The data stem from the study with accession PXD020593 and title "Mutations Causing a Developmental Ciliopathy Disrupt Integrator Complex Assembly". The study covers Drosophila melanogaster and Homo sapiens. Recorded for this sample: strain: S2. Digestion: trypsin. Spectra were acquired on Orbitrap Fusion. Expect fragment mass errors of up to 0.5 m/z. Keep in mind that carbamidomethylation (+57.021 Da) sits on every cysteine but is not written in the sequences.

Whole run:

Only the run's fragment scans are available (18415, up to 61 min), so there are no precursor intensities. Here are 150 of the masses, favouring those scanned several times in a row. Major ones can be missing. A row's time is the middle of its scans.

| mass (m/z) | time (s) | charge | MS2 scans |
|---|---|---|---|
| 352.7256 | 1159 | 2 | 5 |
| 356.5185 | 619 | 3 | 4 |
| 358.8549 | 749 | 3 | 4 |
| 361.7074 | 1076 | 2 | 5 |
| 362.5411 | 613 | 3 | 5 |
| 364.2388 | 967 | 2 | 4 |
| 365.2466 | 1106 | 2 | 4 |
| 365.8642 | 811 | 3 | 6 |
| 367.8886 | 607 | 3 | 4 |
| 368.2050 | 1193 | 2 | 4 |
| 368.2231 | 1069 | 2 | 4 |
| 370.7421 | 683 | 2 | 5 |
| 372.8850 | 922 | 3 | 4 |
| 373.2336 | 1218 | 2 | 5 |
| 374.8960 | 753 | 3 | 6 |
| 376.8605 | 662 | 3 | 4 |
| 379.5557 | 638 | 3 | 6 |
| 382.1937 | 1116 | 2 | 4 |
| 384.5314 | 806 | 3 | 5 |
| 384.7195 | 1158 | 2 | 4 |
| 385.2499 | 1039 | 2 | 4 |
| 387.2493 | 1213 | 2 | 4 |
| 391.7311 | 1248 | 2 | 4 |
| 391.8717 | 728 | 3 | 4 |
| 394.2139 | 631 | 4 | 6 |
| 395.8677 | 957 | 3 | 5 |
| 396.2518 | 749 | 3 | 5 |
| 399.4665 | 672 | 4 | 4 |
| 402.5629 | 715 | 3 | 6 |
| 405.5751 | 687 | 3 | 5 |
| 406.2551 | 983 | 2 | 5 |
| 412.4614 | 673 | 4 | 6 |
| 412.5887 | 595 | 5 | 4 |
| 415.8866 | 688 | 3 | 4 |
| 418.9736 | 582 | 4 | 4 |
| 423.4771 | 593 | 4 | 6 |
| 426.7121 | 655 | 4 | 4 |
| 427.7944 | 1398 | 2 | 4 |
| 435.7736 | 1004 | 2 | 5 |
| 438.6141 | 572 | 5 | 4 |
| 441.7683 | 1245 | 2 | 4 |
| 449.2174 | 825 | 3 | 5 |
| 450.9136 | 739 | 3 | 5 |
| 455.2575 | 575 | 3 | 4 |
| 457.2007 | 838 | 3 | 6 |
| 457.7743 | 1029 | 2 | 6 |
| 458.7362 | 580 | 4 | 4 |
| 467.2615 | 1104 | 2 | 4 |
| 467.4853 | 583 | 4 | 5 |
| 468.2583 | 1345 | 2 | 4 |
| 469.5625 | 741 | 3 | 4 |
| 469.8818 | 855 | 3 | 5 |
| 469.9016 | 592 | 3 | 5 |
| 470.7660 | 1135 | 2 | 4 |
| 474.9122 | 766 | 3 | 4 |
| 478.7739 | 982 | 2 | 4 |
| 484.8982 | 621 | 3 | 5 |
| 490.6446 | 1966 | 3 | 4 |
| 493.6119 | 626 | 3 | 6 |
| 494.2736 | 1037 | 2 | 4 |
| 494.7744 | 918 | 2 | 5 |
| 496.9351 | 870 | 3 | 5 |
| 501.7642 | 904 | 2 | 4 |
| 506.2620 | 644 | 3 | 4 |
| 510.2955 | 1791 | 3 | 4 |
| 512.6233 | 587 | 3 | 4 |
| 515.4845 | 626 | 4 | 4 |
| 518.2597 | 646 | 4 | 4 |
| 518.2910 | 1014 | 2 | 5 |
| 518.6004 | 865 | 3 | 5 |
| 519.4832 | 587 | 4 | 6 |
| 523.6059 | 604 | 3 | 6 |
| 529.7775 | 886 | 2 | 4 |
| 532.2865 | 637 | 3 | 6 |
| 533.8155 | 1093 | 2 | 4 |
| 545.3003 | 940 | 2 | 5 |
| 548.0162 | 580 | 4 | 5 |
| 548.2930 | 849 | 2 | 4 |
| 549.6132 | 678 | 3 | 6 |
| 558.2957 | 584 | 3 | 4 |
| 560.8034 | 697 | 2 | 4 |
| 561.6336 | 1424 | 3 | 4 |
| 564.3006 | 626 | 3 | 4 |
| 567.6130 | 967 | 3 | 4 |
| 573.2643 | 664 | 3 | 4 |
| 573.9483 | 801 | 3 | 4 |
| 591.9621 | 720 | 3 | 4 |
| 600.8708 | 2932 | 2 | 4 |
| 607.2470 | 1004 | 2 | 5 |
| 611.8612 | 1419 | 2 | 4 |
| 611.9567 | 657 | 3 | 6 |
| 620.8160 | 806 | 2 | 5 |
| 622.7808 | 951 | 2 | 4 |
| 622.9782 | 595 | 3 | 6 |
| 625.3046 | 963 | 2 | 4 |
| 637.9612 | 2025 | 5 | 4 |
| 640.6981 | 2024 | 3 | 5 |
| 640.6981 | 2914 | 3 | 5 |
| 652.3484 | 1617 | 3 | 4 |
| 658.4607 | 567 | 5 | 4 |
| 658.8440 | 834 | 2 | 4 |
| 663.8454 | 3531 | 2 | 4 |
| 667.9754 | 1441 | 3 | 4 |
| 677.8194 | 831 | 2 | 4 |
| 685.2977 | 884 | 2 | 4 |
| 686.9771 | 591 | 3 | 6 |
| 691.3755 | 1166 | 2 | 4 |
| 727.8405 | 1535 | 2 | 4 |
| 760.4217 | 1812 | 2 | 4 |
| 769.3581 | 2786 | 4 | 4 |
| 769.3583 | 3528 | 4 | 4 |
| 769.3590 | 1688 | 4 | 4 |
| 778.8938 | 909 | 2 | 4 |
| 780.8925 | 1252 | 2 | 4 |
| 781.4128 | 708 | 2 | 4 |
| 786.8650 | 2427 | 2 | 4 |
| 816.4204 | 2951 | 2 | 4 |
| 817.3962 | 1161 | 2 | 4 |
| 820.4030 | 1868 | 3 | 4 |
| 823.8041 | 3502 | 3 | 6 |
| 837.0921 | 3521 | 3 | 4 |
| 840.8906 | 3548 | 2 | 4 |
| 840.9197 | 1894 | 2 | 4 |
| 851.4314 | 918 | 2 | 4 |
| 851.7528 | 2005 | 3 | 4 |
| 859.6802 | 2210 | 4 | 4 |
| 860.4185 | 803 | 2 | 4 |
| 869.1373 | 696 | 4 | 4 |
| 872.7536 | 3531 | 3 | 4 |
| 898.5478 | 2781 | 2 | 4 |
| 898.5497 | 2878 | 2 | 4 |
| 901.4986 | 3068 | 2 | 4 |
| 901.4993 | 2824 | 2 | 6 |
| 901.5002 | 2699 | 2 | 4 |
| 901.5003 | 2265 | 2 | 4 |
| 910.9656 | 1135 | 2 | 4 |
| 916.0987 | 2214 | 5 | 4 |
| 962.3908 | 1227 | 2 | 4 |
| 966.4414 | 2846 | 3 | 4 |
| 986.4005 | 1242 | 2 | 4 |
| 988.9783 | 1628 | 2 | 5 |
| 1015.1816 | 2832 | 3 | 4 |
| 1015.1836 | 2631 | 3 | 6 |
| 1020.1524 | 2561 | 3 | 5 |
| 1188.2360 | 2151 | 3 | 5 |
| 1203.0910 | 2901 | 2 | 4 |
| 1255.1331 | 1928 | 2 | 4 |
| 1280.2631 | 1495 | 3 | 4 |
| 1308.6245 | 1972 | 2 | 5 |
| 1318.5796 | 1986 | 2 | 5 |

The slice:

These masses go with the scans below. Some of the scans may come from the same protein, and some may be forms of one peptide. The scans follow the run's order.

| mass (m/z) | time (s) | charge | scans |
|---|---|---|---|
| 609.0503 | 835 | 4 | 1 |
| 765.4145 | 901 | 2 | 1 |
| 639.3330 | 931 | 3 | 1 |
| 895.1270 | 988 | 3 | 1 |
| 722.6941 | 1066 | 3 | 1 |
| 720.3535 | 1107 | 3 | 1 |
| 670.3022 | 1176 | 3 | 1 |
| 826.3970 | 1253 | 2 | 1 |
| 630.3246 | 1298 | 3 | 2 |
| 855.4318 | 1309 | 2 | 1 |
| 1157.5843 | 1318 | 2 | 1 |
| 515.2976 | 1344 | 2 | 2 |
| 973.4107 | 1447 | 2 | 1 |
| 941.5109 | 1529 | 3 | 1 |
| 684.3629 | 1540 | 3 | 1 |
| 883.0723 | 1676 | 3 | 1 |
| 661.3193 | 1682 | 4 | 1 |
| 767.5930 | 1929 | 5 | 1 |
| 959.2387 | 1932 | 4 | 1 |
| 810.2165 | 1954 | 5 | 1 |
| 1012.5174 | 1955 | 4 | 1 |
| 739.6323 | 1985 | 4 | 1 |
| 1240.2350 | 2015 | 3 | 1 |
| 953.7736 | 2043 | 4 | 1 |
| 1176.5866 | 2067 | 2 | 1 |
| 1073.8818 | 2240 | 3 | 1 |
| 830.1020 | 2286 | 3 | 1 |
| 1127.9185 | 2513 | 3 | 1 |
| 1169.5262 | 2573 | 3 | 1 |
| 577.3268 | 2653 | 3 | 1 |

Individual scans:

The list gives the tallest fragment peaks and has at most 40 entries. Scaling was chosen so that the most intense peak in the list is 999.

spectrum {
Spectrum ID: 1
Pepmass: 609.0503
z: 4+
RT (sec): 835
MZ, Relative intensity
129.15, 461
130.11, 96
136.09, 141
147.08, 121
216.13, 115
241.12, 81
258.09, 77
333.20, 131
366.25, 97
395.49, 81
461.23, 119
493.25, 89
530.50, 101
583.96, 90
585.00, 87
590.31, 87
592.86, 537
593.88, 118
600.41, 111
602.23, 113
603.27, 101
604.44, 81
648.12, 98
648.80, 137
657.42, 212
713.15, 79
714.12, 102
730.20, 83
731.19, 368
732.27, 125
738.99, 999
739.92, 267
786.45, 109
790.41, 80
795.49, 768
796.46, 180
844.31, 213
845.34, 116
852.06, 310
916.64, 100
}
Fragment ions: 147.08 (y1+ +K), 333.20 (y3+ +GE), 461.23 (y4+ +K), 590.31 (y5+ +E), 790.41 (y7+ +SL), 592.86 (y10++ +HQE), 657.42 (y11++ +E), 738.99 (y12++ +Y), 795.49 (y13++ +I), 852.06 (y14++ +L), 916.64 (y15++ +E), 216.13 (b2+ +SK), 602.23 (b5+ +EEQ), 731.19 (b6+ +E), 366.25 (b6++), 844.31 (b7+ +L), 129.15 (y1-H2O+), 258.09 (y2-H2O+), 583.96 (y10-H2O++), 786.45 (y13-H2O++), 713.15 (b6-H2O+), 136.09 (Imm-Y), 732.27 (b6+ isotope), 845.34 (b7+ isotope)
Best match: SKEEQELIYEHQESLEKGEK - 0.99

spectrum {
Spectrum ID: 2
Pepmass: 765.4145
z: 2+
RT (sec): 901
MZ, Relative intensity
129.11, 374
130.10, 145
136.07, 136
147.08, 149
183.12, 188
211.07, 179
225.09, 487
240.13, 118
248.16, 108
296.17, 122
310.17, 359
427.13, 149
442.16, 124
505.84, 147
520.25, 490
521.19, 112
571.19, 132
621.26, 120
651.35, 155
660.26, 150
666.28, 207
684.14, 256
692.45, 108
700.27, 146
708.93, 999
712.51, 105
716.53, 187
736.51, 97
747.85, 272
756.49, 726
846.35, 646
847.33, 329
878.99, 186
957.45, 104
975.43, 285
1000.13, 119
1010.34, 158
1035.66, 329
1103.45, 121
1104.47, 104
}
Fragment ions: 147.08 (y1+ +K), 310.17 (y2+ +Y), 520.25 (y4+ +PL), 621.26 (y5+ +T), 846.35 (y7+ +PQ), 975.43 (y8+ +E), 1103.45 (y9+ +K), 660.26 (y11++ +SE), 708.93 (y12++ +P), 211.07 (b2+ +LP), 427.13 (b4+ +SE), 684.14 (b6+ +KE), 1010.34 (b9+ +PQT), 505.84 (b9++), 692.45 (b12++ +PLY), 129.11 (y1-H2O+), 957.45 (y8-H2O+), 651.35 (y11-H2O++), 666.28 (b6-H2O+), 183.12 (a2+), 756.49 (parent-H2O++), 136.07 (Imm-Y), 521.19 (y4+ isotope), 847.33 (y7+ isotope), 1104.47 (y9+ isotope)
Best match: LPSEKEPQTPLYK - 0.99

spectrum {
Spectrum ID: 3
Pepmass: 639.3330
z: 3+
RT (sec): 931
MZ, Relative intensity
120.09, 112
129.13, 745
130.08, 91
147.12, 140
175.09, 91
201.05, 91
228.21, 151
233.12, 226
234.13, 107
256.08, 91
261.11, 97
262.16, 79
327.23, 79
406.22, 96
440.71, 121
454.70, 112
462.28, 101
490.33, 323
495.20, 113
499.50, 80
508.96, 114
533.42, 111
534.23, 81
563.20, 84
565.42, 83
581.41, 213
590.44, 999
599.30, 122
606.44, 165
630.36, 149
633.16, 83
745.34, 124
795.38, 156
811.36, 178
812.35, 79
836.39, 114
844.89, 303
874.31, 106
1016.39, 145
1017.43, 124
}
Fragment ions: 147.12 (y1+ +K), 234.13 (y2+ +S), 495.20 (y4+ +FN), 745.34 (y6+ +HI), 874.31 (y7+ +E), 795.38 (y14++), 844.89 (y15++ +V), 606.44 (y16+++ +K), 228.21 (b2+ +VK), 327.23 (b3+ +V), 129.13 (y1-H2O+), 120.09 (Imm-F)
Best match: VKVTNENTGVEHIFNSK - 0.99

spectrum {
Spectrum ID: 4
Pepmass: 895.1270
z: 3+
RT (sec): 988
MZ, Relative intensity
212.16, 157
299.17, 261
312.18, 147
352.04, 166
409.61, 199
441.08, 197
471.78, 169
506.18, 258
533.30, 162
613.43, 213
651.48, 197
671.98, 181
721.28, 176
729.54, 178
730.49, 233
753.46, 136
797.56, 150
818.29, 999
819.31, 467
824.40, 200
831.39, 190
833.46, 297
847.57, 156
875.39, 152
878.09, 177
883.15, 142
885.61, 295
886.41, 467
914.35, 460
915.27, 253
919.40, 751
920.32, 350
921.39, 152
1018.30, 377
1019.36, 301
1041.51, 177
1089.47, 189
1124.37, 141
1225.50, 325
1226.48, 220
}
Fragment ions: 533.30 (y5+), 721.28 (y7+ +ST), 818.29 (y8+ +P), 409.61 (y8++), 919.40 (y9+ +T), 1018.30 (y10+ +V), 1089.47 (y11+ +A), 885.61 (y18++), 914.35 (b9+), 506.18 (b10++ +P), 1225.50 (b12+ +LT), 613.43 (b12++), 833.46 (b17++), 883.15 (b18++ +V), 753.46 (b15-H2O++), 824.40 (b17-H2O++), 886.41 (a9+), 1124.37 (b23++ or b11+), 819.31 (y8+ isotope), 915.27 (b9+ isotope), 920.32 (y9+ isotope), 1019.36 (y10+ isotope), 1226.48 (b12+ isotope)
Best match: ATTRPSQTAPLTPNSAAVTPSTPSSSR - 0.90

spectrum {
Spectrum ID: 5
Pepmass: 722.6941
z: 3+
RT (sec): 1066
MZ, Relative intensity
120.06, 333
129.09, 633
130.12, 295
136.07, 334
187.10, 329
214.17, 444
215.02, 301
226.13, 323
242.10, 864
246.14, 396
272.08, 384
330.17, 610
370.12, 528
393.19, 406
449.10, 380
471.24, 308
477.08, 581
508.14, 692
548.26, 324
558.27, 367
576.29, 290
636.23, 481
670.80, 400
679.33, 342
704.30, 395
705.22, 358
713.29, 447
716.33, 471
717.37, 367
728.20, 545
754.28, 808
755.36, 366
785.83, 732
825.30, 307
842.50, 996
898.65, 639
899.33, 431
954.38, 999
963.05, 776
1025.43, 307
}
Fragment ions: 272.08 (y2+ +PR), 754.28 (y6+), 825.30 (y7+ +A), 954.38 (y8+ +E), 1025.43 (y9+ +A), 670.80 (y12++ +ADE), 728.20 (y13++ +D), 785.83 (y14++ +D), 842.50 (y15++ +L), 899.33 (y16++ +I), 963.05 (y17++ +Q), 242.10 (b2+ +IQ), 370.12 (b3+ +Q), 214.17 (a2+)
Best match: IQQILDDADEAEAPKEQPR - 0.99

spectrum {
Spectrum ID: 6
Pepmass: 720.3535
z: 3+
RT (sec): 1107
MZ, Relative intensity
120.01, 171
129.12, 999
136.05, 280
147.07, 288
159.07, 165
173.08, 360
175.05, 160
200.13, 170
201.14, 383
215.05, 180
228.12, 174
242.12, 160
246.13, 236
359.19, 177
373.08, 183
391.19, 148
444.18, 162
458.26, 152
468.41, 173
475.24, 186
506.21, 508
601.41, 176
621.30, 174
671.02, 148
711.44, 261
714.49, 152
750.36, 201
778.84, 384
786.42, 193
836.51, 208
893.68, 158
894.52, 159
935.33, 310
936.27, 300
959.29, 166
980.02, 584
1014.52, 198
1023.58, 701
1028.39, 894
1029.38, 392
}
Fragment ions: 147.07 (y1+ +K), 246.13 (y2+ +V), 359.19 (y3+ +I), 601.41 (y5+ +EI), 786.42 (y7+ +GK), 458.26 (y8++ +E), 444.18 (y12+++), 750.36 (y14++ +GL), 778.84 (y15++ +G), 836.51 (y16++ +D), 980.02 (y19++ +GDD), 1023.58 (y20++ +S), 201.14 (b2+ +IS), 373.08 (b4+ +GD), 129.12 (y1-H2O+), 228.12 (y2-H2O+), 711.44 (y6-H2O+), 1014.52 (y20-H2O++), 173.08 (a2+), 714.49 (parent-H2O+++)
Best match: ISGDDDGGLDNANEGKEIIVK - 0.99

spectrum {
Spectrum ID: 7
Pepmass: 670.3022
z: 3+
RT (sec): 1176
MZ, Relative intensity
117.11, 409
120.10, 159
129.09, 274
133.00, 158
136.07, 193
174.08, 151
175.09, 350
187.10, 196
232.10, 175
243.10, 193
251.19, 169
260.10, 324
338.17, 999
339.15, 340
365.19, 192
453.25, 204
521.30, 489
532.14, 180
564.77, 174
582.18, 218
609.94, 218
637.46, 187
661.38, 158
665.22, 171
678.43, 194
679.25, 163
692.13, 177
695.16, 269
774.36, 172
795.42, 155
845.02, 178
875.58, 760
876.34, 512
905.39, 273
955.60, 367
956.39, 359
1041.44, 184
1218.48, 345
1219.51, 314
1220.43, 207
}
Fragment ions: 175.09 (y1+ +R), 338.17 (y2+ +Y), 453.25 (y3+ +D), 582.18 (y4+ +E), 695.16 (y5+ +I), 905.39 (y7+ +PL), 1218.48 (y10+ +PES), 609.94 (y10++), 678.43 (y11++ +H), 795.42 (y13++ +YA), 875.58 (y14++ +C), 955.60 (y15++ +C), 637.46 (y15+++), 260.10 (b2+ +VC), 232.10 (a2+), 136.07 (Imm-Y), 1219.51 (y10+ isotope)
Best match: VCCYAHPESPLIEDYR - 0.99

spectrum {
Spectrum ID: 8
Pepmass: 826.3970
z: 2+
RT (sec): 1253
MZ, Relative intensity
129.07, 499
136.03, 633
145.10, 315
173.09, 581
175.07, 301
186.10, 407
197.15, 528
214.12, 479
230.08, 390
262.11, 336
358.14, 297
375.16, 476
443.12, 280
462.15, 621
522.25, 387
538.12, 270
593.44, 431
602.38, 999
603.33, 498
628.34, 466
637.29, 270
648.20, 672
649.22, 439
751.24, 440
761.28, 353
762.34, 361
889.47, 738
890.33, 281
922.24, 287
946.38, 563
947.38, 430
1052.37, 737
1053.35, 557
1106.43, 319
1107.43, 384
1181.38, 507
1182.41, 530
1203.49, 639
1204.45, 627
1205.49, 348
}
Fragment ions: 175.07 (y1+ +R), 262.11 (y2+ +S), 375.16 (y3+ +L), 522.25 (y4+ +F), 1052.37 (y9+), 1181.38 (y10+ +E), 173.09 (b2+ +TA), 230.08 (b3+ +G), 358.14 (b4+ +Q), 145.10 (a2+), 443.12 (a5+), 1053.35 (y9+ isotope)
Best match: TAGQLEGNNNMFLSR - 0.99

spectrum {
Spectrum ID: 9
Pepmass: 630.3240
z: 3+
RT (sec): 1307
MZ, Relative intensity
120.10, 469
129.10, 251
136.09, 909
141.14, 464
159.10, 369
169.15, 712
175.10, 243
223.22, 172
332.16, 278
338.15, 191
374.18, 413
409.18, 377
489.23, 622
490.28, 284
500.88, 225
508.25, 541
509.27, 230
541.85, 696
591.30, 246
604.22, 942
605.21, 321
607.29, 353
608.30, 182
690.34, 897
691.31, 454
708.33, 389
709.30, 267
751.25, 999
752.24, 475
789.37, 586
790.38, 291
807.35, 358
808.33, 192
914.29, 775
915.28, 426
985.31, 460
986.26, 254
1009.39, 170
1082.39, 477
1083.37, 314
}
Fragment ions: no ion series assigned
Best match: unidentified

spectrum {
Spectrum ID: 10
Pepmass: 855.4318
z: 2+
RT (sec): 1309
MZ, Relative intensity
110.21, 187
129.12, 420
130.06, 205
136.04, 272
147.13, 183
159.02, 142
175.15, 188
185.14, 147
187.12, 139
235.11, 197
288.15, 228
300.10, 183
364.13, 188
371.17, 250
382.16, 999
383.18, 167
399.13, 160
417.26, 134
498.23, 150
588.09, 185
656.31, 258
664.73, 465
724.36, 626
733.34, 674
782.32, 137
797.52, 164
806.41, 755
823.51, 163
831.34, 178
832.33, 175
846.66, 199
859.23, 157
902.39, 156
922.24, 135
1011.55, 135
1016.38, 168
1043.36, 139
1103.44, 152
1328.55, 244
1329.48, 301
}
Fragment ions: 175.15 (y1+ +R), 288.15 (y2+ +L), 417.26 (y3+ +E), 859.23 (y7+), 1103.44 (y9+ +ED), 1328.55 (y11+ +PQ), 664.73 (y11++), 733.34 (y12++ +H), 382.16 (b3+ +IMH), 399.13 (y3-H2O+), 724.36 (y12-H2O++), 364.13 (b3-H2O+), 846.66 (parent-H2O++), 110.21 (Imm-H), 383.18 (b3+ isotope)
Best match: IMHPQEDLSLEELR - 0.99

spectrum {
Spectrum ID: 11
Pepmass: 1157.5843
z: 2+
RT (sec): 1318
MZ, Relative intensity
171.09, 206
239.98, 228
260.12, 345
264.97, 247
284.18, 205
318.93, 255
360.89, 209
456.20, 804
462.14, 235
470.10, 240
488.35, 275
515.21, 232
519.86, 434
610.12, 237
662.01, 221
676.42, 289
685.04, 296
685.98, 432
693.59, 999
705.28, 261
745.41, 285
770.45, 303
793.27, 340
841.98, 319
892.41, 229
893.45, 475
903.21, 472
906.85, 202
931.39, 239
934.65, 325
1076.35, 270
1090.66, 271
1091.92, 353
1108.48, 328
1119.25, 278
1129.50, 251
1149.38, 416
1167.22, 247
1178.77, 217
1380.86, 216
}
Fragment ions: 260.12 (y2+ +LK), 456.20 (y4+ +PV), 676.42 (y6+ +GY), 903.21 (y9+ +GAV), 1178.77 (y12+ +SST), 1380.86 (y14+ +TT), 360.89 (b4+), 462.14 (b5+ +T), 934.65 (b11+), 515.21 (b6-H2O+), 1091.92 (y24++ or y11+), 1149.38 (parent-NH3++)
Best match: MTGATAAGATTTTSSTGAVGYPVLK - 0.90

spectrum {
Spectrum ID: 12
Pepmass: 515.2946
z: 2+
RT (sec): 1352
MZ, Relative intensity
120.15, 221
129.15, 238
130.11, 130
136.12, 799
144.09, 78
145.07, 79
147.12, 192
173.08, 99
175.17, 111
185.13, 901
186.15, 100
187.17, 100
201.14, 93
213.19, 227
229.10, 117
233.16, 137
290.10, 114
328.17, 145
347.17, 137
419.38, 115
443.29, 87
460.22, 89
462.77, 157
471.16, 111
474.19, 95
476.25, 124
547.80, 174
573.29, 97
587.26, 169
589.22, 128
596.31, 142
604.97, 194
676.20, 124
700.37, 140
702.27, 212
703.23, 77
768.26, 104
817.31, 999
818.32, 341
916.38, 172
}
Fragment ions: 147.12 (y1+ +K), 347.17 (y3+ +AE), 476.25 (y4+ +E), 589.22 (y5+ +L), 702.27 (y6+ +L), 817.31 (y7+ +D), 916.38 (y8+ +V), 213.19 (b2+ +LV), 328.17 (b3+ +D), 129.15 (y1-H2O+), 185.13 (a2+), 703.23 (y6+ isotope), 818.32 (y7+ isotope)
Best match: LVDLLEAEK - 0.99

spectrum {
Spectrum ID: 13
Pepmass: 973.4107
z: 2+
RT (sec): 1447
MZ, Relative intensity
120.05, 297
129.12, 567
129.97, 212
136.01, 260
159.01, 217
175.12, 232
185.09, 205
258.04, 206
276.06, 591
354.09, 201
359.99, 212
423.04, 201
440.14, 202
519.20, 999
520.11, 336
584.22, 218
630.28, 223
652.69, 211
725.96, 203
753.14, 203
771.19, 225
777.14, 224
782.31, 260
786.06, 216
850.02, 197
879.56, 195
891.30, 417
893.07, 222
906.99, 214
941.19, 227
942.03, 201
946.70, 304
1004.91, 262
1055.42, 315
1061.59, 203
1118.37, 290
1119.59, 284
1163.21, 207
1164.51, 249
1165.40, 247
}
Fragment ions: 519.20 (y5+), 891.30 (y8+ +NEE), 276.06 (b2+ +CD), 423.04 (b3+ +F), 1055.42 (b8+), 129.12 (y1-H2O+), 630.28 (y6-H2O+), 258.04 (b2-H2O+), 777.14 (b6-H2O+ or y7+), 120.05 (Imm-F), 520.11 (y5+ isotope)
Best match: CDFQEDFLNEEPSTSK - 0.90

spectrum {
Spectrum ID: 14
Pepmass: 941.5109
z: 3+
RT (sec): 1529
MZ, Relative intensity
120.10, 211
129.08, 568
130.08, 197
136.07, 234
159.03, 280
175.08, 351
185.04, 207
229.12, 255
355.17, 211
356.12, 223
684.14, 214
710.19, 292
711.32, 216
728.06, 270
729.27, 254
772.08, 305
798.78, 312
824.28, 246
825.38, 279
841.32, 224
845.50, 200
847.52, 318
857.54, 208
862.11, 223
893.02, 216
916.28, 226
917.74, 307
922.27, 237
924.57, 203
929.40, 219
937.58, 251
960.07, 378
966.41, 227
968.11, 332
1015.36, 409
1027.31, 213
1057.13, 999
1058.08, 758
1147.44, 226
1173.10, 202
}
Fragment ions: 175.08 (y1+ +R), 916.28 (y8+), 1147.44 (y11+ +GSS), 960.07 (y18++), 1057.13 (y20++ +PP), 710.19 (b8+), 772.08 (b16-H2O++)
Best match: IGVASGPQPPPPHIVIDGSSLSTQAQLR - 0.60

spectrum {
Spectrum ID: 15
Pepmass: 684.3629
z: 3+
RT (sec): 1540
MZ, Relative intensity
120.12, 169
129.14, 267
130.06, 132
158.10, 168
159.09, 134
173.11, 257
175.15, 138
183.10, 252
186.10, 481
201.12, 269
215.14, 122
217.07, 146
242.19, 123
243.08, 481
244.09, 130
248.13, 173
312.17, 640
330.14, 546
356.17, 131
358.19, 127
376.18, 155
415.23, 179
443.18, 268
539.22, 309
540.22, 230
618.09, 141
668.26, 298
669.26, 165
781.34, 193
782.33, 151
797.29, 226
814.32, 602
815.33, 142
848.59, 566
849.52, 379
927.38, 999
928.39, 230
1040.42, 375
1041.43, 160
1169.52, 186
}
Fragment ions: 175.15 (y1+ +R), 312.17 (y2+ +H), 540.22 (y4+ +EV), 668.26 (y5+ +Q), 781.34 (y6+ +L), 848.59 (y14++), 186.10 (b2+ +NA), 243.08 (b3+ +G), 356.17 (b4+ +L), 215.14 (a3+), 158.10 (a2+ or y1-NH3+), 120.12 (Imm-F), 669.26 (y5+ isotope)
Best match: NAGLPAKDFENLLQEVHR - 0.90

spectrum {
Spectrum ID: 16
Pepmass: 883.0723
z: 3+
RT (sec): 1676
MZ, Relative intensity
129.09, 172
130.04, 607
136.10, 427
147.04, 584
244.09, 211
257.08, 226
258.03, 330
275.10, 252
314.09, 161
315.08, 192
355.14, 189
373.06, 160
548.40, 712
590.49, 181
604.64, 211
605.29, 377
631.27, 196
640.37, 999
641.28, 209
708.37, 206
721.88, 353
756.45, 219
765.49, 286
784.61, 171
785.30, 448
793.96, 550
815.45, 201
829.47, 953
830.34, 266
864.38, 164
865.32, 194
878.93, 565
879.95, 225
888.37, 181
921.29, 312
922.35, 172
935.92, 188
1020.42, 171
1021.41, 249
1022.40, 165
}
Fragment ions: 147.04 (y1+ +Q), 275.10 (y2+ +Q), 548.40 (b8++), 604.64 (b9++ +L), 640.37 (b10++ +A), 721.88 (b11++ +Y), 765.49 (b12++ +S), 793.96 (b13++ +G), 829.47 (b14++ +A), 878.93 (b15++ +V), 935.92 (b16++ +L), 129.09 (y1-H2O+), 257.08 (y2-H2O+), 373.06 (y3-NH3+), 756.45 (b12-H2O++), 631.27 (b5+ or y6-H2O+), 136.10 (Imm-Y)
Best match: HQVEHYWDLAYSGAVLEASTDQQ - 0.99

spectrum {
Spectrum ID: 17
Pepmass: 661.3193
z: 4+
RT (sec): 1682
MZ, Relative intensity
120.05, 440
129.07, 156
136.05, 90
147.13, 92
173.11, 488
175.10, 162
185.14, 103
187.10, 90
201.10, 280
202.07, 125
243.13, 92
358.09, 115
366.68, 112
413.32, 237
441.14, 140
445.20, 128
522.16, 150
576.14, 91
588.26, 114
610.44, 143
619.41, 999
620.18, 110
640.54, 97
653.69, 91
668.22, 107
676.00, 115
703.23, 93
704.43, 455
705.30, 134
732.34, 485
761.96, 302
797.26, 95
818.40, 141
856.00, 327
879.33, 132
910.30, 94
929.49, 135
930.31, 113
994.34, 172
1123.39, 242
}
Fragment ions: 175.10 (y1+ +R), 441.14 (y3+ +HE), 413.32 (y6++ +LRD), 619.41 (y10++), 676.00 (y11++ +I), 704.43 (y12++ +G), 761.96 (y13++ +D), 856.00 (y15++ +GM), 929.49 (y16++ +F), 703.23 (b13++), 818.40 (y14-H2O++), 185.14 (b2-NH3+), 120.05 (Imm-F)
Best match: SNIEVEIFGMDGIPAEDLRDHER - 0.90

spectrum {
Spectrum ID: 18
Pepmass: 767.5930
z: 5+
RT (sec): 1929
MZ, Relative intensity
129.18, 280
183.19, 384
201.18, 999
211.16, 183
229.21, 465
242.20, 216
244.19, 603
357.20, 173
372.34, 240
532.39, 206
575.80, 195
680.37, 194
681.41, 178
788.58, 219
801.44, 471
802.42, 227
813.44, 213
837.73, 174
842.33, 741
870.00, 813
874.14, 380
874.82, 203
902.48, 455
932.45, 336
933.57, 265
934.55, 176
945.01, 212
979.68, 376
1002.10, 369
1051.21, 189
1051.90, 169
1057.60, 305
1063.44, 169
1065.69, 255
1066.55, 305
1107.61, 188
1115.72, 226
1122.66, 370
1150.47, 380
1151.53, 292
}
Fragment ions: 244.19 (y2+ +PK), 372.34 (y3+ +K), 801.44 (y7+), 932.45 (y8+ +M), 1063.44 (y9+ +M), 532.39 (y9++), 1051.21 (y19++), 979.68 (y27+++), 229.21 (b2+ +EV), 129.18 (y1-H2O+), 211.16 (b2-H2O+), 201.18 (a2+), 575.80 (b10++ or y10++), 1150.47 (y10+ or b10+), 802.42 (y7+ isotope)
Best match: EVIQDVTLHDLDVANARPQGGQDVLSMMGQLMKPK - 0.90

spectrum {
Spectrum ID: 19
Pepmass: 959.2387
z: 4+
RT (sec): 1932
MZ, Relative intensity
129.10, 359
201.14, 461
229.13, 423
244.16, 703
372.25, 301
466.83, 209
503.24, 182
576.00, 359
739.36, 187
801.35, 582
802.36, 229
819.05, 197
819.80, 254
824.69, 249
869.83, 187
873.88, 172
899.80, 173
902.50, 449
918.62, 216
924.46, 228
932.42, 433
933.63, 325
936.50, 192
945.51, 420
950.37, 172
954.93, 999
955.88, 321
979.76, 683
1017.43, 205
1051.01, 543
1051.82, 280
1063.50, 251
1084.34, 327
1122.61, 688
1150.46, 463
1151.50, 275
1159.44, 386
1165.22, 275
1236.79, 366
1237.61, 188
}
The same neutral mass as scan 18, at another charge and at about the same time. Recurring here: scan 18's b2+, y2+, y3+, y7+, y8+, y9+ and y27+++.
Fragment ions: 244.16 (y2+ +PK), 372.25 (y3+ +K), 503.24 (y4+ +M), 801.35 (y7+ +GQL), 932.42 (y8+ +M), 466.83 (y8++), 1063.50 (y9+ +M), 924.46 (y17++), 819.80 (y23+++), 979.76 (y27+++), 1165.22 (y32+++), 229.13 (b2+ +EV), 945.51 (b17++), 1236.79 (b23++), 824.69 (b23+++), 129.10 (y1-H2O+), 936.50 (b17-H2O++), 201.14 (a2+), 576.00 (b10++ or y10++), 739.36 (b13++ or y13++), 1017.43 (b9-H2O+ or y28+++), 1051.01 (y19++ or y29+++), 1122.61 (y31+++ or a10+), 1150.46 (y10+ or b10+), 954.93 (parent-H2O++++), 802.36 (y7+ isotope)
Best match: EVIQDVTLHDLDVANARPQGGQDVLSMMGQLMKPK - 0.99

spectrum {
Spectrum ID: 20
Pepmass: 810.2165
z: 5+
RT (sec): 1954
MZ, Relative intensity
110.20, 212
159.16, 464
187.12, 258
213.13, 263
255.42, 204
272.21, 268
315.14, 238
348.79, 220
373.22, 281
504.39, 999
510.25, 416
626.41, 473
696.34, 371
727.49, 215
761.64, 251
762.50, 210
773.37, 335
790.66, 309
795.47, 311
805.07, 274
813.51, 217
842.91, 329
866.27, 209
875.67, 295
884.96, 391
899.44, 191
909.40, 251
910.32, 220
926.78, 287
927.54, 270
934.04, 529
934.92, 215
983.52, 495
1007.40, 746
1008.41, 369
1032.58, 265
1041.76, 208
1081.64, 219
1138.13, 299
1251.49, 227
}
Fragment ions: 272.21 (y2+ +PR), 373.22 (y3+ +T), 510.25 (y4+ +H), 696.34 (y5+ +W), 348.79 (y5++), 795.47 (y6+ +V), 1007.40 (y8+ +PD), 504.39 (y8++), 1251.49 (y10+ +PF), 626.41 (y10++), 1041.76 (y18++), 884.96 (y23+++), 187.12 (b2+ +VS), 983.52 (b18++), 1081.64 (b20++ +PV), 1138.13 (b21++ +L), 805.07 (b22+++ +H), 875.67 (b24+++ +LV), 899.44 (b25+++ +A), 934.04 (b17++ or y24+++), 110.20 (Imm-H), 1008.41 (y8+ isotope)
Best match: VSGGLVDDDHRPFLDENVPVLHLVATPFPDVWHTPR - 0.99

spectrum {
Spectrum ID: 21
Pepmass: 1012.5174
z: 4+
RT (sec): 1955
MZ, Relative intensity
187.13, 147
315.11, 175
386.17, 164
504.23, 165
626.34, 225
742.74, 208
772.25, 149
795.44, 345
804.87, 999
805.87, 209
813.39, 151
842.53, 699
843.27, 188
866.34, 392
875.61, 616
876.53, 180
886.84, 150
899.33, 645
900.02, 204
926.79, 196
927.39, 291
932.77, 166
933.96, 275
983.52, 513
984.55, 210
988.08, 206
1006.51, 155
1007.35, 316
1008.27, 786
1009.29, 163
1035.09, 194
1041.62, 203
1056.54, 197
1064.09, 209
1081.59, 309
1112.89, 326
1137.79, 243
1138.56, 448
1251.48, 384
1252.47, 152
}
Same neutral mass as scan 20, in a different charge state and at about the same time. The peaks in common include that scan's b24+++, b25+++, y6+, y8+, y8++, y10+, y10++ and y18++.
Fragment ions: 795.44 (y6+), 1007.35 (y8+ +PD), 504.23 (y8++), 1251.48 (y10+ +PF), 626.34 (y10++), 886.84 (y15++), 1041.62 (y18++ +PVL), 1064.09 (y27+++), 983.52 (b18++), 1081.59 (b20++ +PV), 1138.56 (b21++ +L), 804.87 (b22+++ +H), 842.53 (b23+++ +L), 875.61 (b24+++ +V), 899.33 (b25+++ +A), 932.77 (b26+++ +T), 386.17 (a5+), 187.13 (b2+ or y3++), 933.96 (b17++ or y24+++), 1008.27 (parent-H2O++++), 1252.47 (y10+ isotope)
Best match: VSGGLVDDDHRPFLDENVPVLHLVATPFPDVWHTPR - 0.90

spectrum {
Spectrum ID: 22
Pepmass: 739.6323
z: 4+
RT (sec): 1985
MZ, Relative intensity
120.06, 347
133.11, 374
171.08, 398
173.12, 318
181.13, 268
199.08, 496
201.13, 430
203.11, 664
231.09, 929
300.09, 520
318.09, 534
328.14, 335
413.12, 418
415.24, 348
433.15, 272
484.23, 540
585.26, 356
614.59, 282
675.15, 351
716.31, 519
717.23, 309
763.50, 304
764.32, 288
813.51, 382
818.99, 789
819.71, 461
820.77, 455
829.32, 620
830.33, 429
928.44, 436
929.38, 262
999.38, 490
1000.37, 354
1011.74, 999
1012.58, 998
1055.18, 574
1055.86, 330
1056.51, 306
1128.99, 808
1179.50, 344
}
Fragment ions: 484.23 (y4+), 585.26 (y5+ +T), 716.31 (y6+ +M), 829.32 (y7+ +I), 928.44 (y8+ +V), 999.38 (y9+ +A), 1011.74 (y18++), 1055.18 (y19++ +S), 1128.99 (y20++ +F), 1179.50 (y21++ +T), 818.99 (y22+++ +P), 231.09 (b2+ +TE), 318.09 (b3+ +S), 413.12 (b4-H2O+), 203.11 (a2+), 300.09 (b3-H2O+ or b6++), 120.06 (Imm-F), 717.23 (y6+ isotope), 830.33 (y7+ isotope), 929.38 (y8+ isotope), 1000.37 (y9+ isotope)
Best match: TESLAPTFSPATLHQDFLAVIMTHTAR - 0.99

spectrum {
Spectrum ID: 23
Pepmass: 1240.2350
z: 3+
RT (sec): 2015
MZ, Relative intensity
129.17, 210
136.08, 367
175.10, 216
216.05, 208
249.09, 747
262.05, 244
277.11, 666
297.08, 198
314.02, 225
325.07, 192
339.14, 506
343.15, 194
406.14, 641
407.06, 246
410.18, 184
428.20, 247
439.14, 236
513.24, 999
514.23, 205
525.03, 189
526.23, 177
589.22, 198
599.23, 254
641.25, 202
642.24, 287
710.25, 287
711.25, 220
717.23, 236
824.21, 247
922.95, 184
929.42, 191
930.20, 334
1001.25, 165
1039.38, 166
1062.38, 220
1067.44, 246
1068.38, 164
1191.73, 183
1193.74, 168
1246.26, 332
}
Fragment ions: 175.10 (y1+ +R), 262.05 (y2+ +S), 642.24 (y5+ +DQH), 930.20 (y7+ +CQ), 1001.25 (y8+ +A), 1246.26 (y20++), 1067.44 (y27+++), 277.11 (b2+ +LY), 406.14 (b3+ +E), 249.09 (a2+), 136.08 (Imm-Y), 407.06 (b3+ isotope)
Best match: LYELPLQADGQPPEDYDQLAQFWACQDQHSR - 0.90

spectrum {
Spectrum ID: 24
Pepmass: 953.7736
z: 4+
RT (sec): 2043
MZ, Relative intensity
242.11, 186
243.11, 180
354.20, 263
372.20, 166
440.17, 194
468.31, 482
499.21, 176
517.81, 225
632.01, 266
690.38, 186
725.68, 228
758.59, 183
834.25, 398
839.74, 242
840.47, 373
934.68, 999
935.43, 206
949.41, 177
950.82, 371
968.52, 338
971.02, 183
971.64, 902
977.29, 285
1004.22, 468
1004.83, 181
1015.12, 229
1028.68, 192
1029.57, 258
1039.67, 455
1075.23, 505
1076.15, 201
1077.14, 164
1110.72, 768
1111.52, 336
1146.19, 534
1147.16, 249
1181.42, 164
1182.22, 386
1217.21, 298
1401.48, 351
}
Fragment ions: 968.52 (y17++), 1004.22 (y18++ +A), 1039.67 (y19++ +A), 1075.23 (y20++ +A), 1110.72 (y21++ +A), 1146.19 (y22++ +A), 1217.21 (y24++ +AA), 1401.48 (y28++), 934.68 (y28+++), 977.29 (y29+++ +Q), 1015.12 (y30+++ +I), 499.21 (b5+), 690.38 (b14++), 1029.57 (b23-H2O++), 1181.42 (y35+++ or y23++), 949.41 (parent-H2O++++)
Best match: LTGNLASLIQPTAVAAAAAAAAQAQERPKPLILDDEGR - 0.90

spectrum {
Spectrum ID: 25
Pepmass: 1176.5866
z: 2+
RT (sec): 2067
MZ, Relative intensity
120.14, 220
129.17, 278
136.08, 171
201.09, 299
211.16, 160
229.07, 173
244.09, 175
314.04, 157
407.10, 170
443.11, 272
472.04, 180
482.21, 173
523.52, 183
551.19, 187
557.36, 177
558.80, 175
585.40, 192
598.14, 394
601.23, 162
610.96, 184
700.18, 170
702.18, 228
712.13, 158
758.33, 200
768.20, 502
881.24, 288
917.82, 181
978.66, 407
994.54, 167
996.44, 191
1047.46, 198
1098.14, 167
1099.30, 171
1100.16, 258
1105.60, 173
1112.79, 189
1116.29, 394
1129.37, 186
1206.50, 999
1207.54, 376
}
Fragment ions: 598.14 (y6+), 768.20 (y8+ +GL), 881.24 (y9+ +L), 996.44 (y10+ +D), 1206.50 (y12+ +PI), 201.09 (b2+ +SL), 314.04 (b3+ +I), 443.11 (b4+ +E), 702.18 (b6+ +CV), 1047.46 (b9+ +ETD), 136.08 (Imm-Y), 1207.54 (y12+ isotope)
Best match: SLIECVETDVPIDLGLGSGSYK - 0.90

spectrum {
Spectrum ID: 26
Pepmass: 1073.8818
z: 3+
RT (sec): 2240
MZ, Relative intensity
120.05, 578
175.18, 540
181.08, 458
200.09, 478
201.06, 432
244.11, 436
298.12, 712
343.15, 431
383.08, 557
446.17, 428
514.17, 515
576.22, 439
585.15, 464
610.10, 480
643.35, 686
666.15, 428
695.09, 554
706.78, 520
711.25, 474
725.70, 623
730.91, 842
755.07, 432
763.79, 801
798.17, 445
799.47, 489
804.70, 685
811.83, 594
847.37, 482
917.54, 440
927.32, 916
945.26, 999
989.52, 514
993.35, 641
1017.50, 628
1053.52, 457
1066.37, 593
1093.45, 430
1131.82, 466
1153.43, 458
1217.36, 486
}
Fragment ions: no ion series assigned
Best match: unknown

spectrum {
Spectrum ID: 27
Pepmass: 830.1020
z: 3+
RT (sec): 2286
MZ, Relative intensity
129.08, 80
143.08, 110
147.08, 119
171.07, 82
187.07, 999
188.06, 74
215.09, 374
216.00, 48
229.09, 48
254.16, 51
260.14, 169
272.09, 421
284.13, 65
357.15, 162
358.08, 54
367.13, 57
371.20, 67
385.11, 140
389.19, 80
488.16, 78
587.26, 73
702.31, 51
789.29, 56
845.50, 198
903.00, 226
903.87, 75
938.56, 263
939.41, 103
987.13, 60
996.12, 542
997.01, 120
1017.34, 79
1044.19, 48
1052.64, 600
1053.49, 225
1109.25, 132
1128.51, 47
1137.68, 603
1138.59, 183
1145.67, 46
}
Fragment ions: 147.08 (y1+ +K), 260.14 (y2+ +I), 389.19 (y3+ +E), 488.16 (y4+ +V), 587.26 (y5+ +V), 702.31 (y6+ +D), 789.29 (y7+ +S), 1145.67 (y10+ +KDI), 845.50 (y15++), 903.00 (y16++ +D), 938.56 (y17++ +A), 996.12 (y18++ +D), 1052.64 (y19++ +L), 1109.25 (y20++ +L), 1137.68 (y21++ +G), 215.09 (b2+ +TL), 272.09 (b3+ +G), 385.11 (b4+ +L), 129.08 (y1-H2O+), 371.20 (y3-H2O+), 987.13 (y18-H2O++), 254.16 (b3-H2O+), 367.13 (b4-H2O+), 187.07 (a2+), 357.15 (a4+)
Best match: TLGLLDADGNEIMKDISDVVEIK - 0.99

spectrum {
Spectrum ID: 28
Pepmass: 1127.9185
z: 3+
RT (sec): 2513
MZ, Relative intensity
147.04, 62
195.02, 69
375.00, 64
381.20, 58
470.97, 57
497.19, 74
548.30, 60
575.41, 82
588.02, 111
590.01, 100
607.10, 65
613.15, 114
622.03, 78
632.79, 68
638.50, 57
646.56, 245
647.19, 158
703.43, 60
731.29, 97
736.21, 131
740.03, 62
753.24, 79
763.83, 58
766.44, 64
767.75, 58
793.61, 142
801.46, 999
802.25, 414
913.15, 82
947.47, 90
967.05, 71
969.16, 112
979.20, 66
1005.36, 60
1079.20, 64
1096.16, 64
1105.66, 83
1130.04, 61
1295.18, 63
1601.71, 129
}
Fragment ions: 195.02 (y3++ +TLR), 1601.71 (y16+), 801.46 (y16++), 703.43 (b12++), 979.20 (b17-H2O++), 575.41 (a5+)
Best match: LPYNDLQTTFVIVEFPPDAANSIATFGATLR - 0.60

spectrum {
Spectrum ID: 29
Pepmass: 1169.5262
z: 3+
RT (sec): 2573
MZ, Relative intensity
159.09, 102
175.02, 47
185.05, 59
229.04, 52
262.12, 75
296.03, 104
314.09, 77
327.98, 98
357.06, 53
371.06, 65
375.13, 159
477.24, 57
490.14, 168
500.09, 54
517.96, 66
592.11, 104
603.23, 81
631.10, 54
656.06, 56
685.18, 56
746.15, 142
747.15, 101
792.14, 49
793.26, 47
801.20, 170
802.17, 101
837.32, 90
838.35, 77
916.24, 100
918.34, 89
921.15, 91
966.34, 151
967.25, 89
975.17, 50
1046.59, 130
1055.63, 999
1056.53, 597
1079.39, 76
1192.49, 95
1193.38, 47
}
Fragment ions: 477.24 (y5+), 592.11 (y6+ +D), 792.14 (y8+ +TV), 921.15 (y9+ +E), 517.96 (y10++ +L), 746.15 (y14++), 1046.59 (y19++), 375.13 (b3+ +QDM), 801.20 (b7+), 357.06 (b3-H2O+), 685.18 (b6-NH3+), 1055.63 (b18-H2O++), 159.09 (Imm-W), 802.17 (b7+ isotope)
Best match: QDMPDDVPAMEWWDSVILTQDLETVDDASGK - 0.90

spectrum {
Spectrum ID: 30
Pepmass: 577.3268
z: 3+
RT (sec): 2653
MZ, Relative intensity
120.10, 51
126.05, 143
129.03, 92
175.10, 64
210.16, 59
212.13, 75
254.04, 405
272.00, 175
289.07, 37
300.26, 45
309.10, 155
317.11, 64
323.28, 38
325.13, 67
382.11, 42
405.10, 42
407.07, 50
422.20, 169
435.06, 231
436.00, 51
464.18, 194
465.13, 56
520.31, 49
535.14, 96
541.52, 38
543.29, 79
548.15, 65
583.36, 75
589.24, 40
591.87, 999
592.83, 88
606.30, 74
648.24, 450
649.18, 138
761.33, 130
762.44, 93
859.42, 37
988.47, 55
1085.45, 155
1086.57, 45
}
Fragment ions: 175.10 (y1+ +R), 317.11 (y3+ +AA), 464.18 (y4+ +F), 289.07 (y5++ +L), 648.24 (y6+ +A), 761.33 (y7+ +L), 988.47 (y9+ +NL), 1085.45 (y10+ +P), 543.29 (y10++), 591.87 (y11++ +P), 272.00 (b2+ +[Acetyl]-TQ), 435.06 (b3+ +Y), 548.15 (b4+ +L), 254.04 (b2-H2O+), 407.07 (a3+), 120.10 (Imm-F), 436.00 (b3+ isotope), 465.13 (y4+ isotope), 649.18 (y6+ isotope), 1086.57 (y10+ isotope)
Best match: [Acetyl]-TQYLPPNLLALFAAR - 0.99

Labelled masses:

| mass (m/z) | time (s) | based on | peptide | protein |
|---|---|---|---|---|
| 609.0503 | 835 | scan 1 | SKEEQELIYEHQESLEKGEK | GEO12024p1 (Q9VZC8) |
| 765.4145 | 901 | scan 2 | LPSEKEPQTPLYK | RpL18A |
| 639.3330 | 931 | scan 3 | VKVTNENTGVEHIFNSK | GEO12024p1 (Q9VZC8) |
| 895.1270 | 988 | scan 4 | ATTRPSQTAPLTPNSAAVTPSTPSSSR | Camp |
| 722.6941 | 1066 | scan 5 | IQQILDDADEAEAPKEQPR | Ibf1 |
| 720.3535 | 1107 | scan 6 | ISGDDDGGLDNANEGKEIIVK | Ibf1 |
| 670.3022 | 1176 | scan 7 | VCCYAHPESPLIEDYR | TfIIB |
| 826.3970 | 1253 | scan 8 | TAGQLEGNNNMFLSR | QC |
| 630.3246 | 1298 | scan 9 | no label | - |
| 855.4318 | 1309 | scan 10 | IMHPQEDLSLEELR | BuGZ |
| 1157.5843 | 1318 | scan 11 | MTGATAAGATTTTSSTGAVGYPVLK | Camp |
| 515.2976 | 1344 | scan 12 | LVDLLEAEK | Uncharacterized protein (C5I7B3) |
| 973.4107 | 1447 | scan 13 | CDFQEDFLNEEPSTSK | Uncharacterized protein (C5I7B3) |
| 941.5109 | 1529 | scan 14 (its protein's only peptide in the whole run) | IGVASGPQPPPPHIVIDGSSLSTQAQLR (uncertain) | upSET, if the peptide is right (rests on one peptide) |
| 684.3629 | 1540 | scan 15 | NAGLPAKDFENLLQEVHR | Uncharacterized protein (C5I7B3) |
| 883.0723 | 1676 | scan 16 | HQVEHYWDLAYSGAVLEASTDQQ | Prp3 |
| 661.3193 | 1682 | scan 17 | SNIEVEIFGMDGIPAEDLRDHER | BuGZ |
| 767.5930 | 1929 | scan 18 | EVIQDVTLHDLDVANARPQGGQDVLSMMGQLMKPK | pont |
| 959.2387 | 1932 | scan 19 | EVIQDVTLHDLDVANARPQGGQDVLSMMGQLMKPK | pont |
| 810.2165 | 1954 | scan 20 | VSGGLVDDDHRPFLDENVPVLHLVATPFPDVWHTPR | QC |
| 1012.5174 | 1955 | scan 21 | VSGGLVDDDHRPFLDENVPVLHLVATPFPDVWHTPR | QC |
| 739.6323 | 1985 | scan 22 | TESLAPTFSPATLHQDFLAVIMTHTAR | Uncharacterized protein (C5I7B3) |
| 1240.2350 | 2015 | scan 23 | LYELPLQADGQPPEDYDQLAQFWACQDQHSR | Uncharacterized protein (C5I7B3) |
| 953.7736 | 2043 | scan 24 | LTGNLASLIQPTAVAAAAAAAAQAQERPKPLILDDEGR | Prp3 |
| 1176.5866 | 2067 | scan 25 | SLIECVETDVPIDLGLGSGSYK | Camp |
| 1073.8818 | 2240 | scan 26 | no label | - |
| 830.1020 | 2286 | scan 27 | TLGLLDADGNEIMKDISDVVEIK | GEO12024p1 (Q9VZC8) |
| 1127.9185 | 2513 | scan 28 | LPYNDLQTTFVIVEFPPDAANSIATFGATLR (uncertain) | gammaCOP, if the peptide is right |
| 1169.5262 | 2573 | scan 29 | QDMPDDVPAMEWWDSVILTQDLETVDDASGK | Prp3 |
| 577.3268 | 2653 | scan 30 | [Acetyl]-TQYLPPNLLALFAAR | snRNP-U1-70K |

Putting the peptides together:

- Scans 1, 3 and 27: 3 peptides of GEO12024p1 (Dmel\CG15019, Q9VZC8). These scans cover residues 33-55 and 66-102 of its 146 residues.
- Scans 4, 11 and 25: 3 peptides of Cathelicidin-like antimicrobial protein, isoform A (Camp, Q8MRA9). These scans cover residues 77-101, 145-171 and 322-343 of its 518 residues.
- Scans 5 and 6: 2 peptides of Insulator binding factor 1, isoform A (Ibf1, Q9VHG5). These scans cover residues 80-119 of its 242 residues.
- Scans 8, 20 and 21: 2 peptides of Glutaminyl-peptide cyclotransferase (QC, Q9VRQ9). These scans cover residues 250-300 of its 340 residues.
- Scans 10 and 17: 2 peptides of Bub3 interacting GLEBS and zinc finger domain protein, isoform F (BuGZ, M9PBC6). These scans cover residues 73-95 and 256-269 of its 622 residues.
- Scans 12, 13, 15, 22 and 23: 5 peptides of Uncharacterized protein (CG9114, C5I7B3). These scans cover residues 177-210, 305-335, 362-370 and 402-428 of its 621 residues.
- Scans 16, 24 and 29: 3 peptides of Precursor RNA processing 3, isoform A (Prp3, Q9VW52). These scans cover residues 139-176, 296-326 and 576-598 of its 598 residues.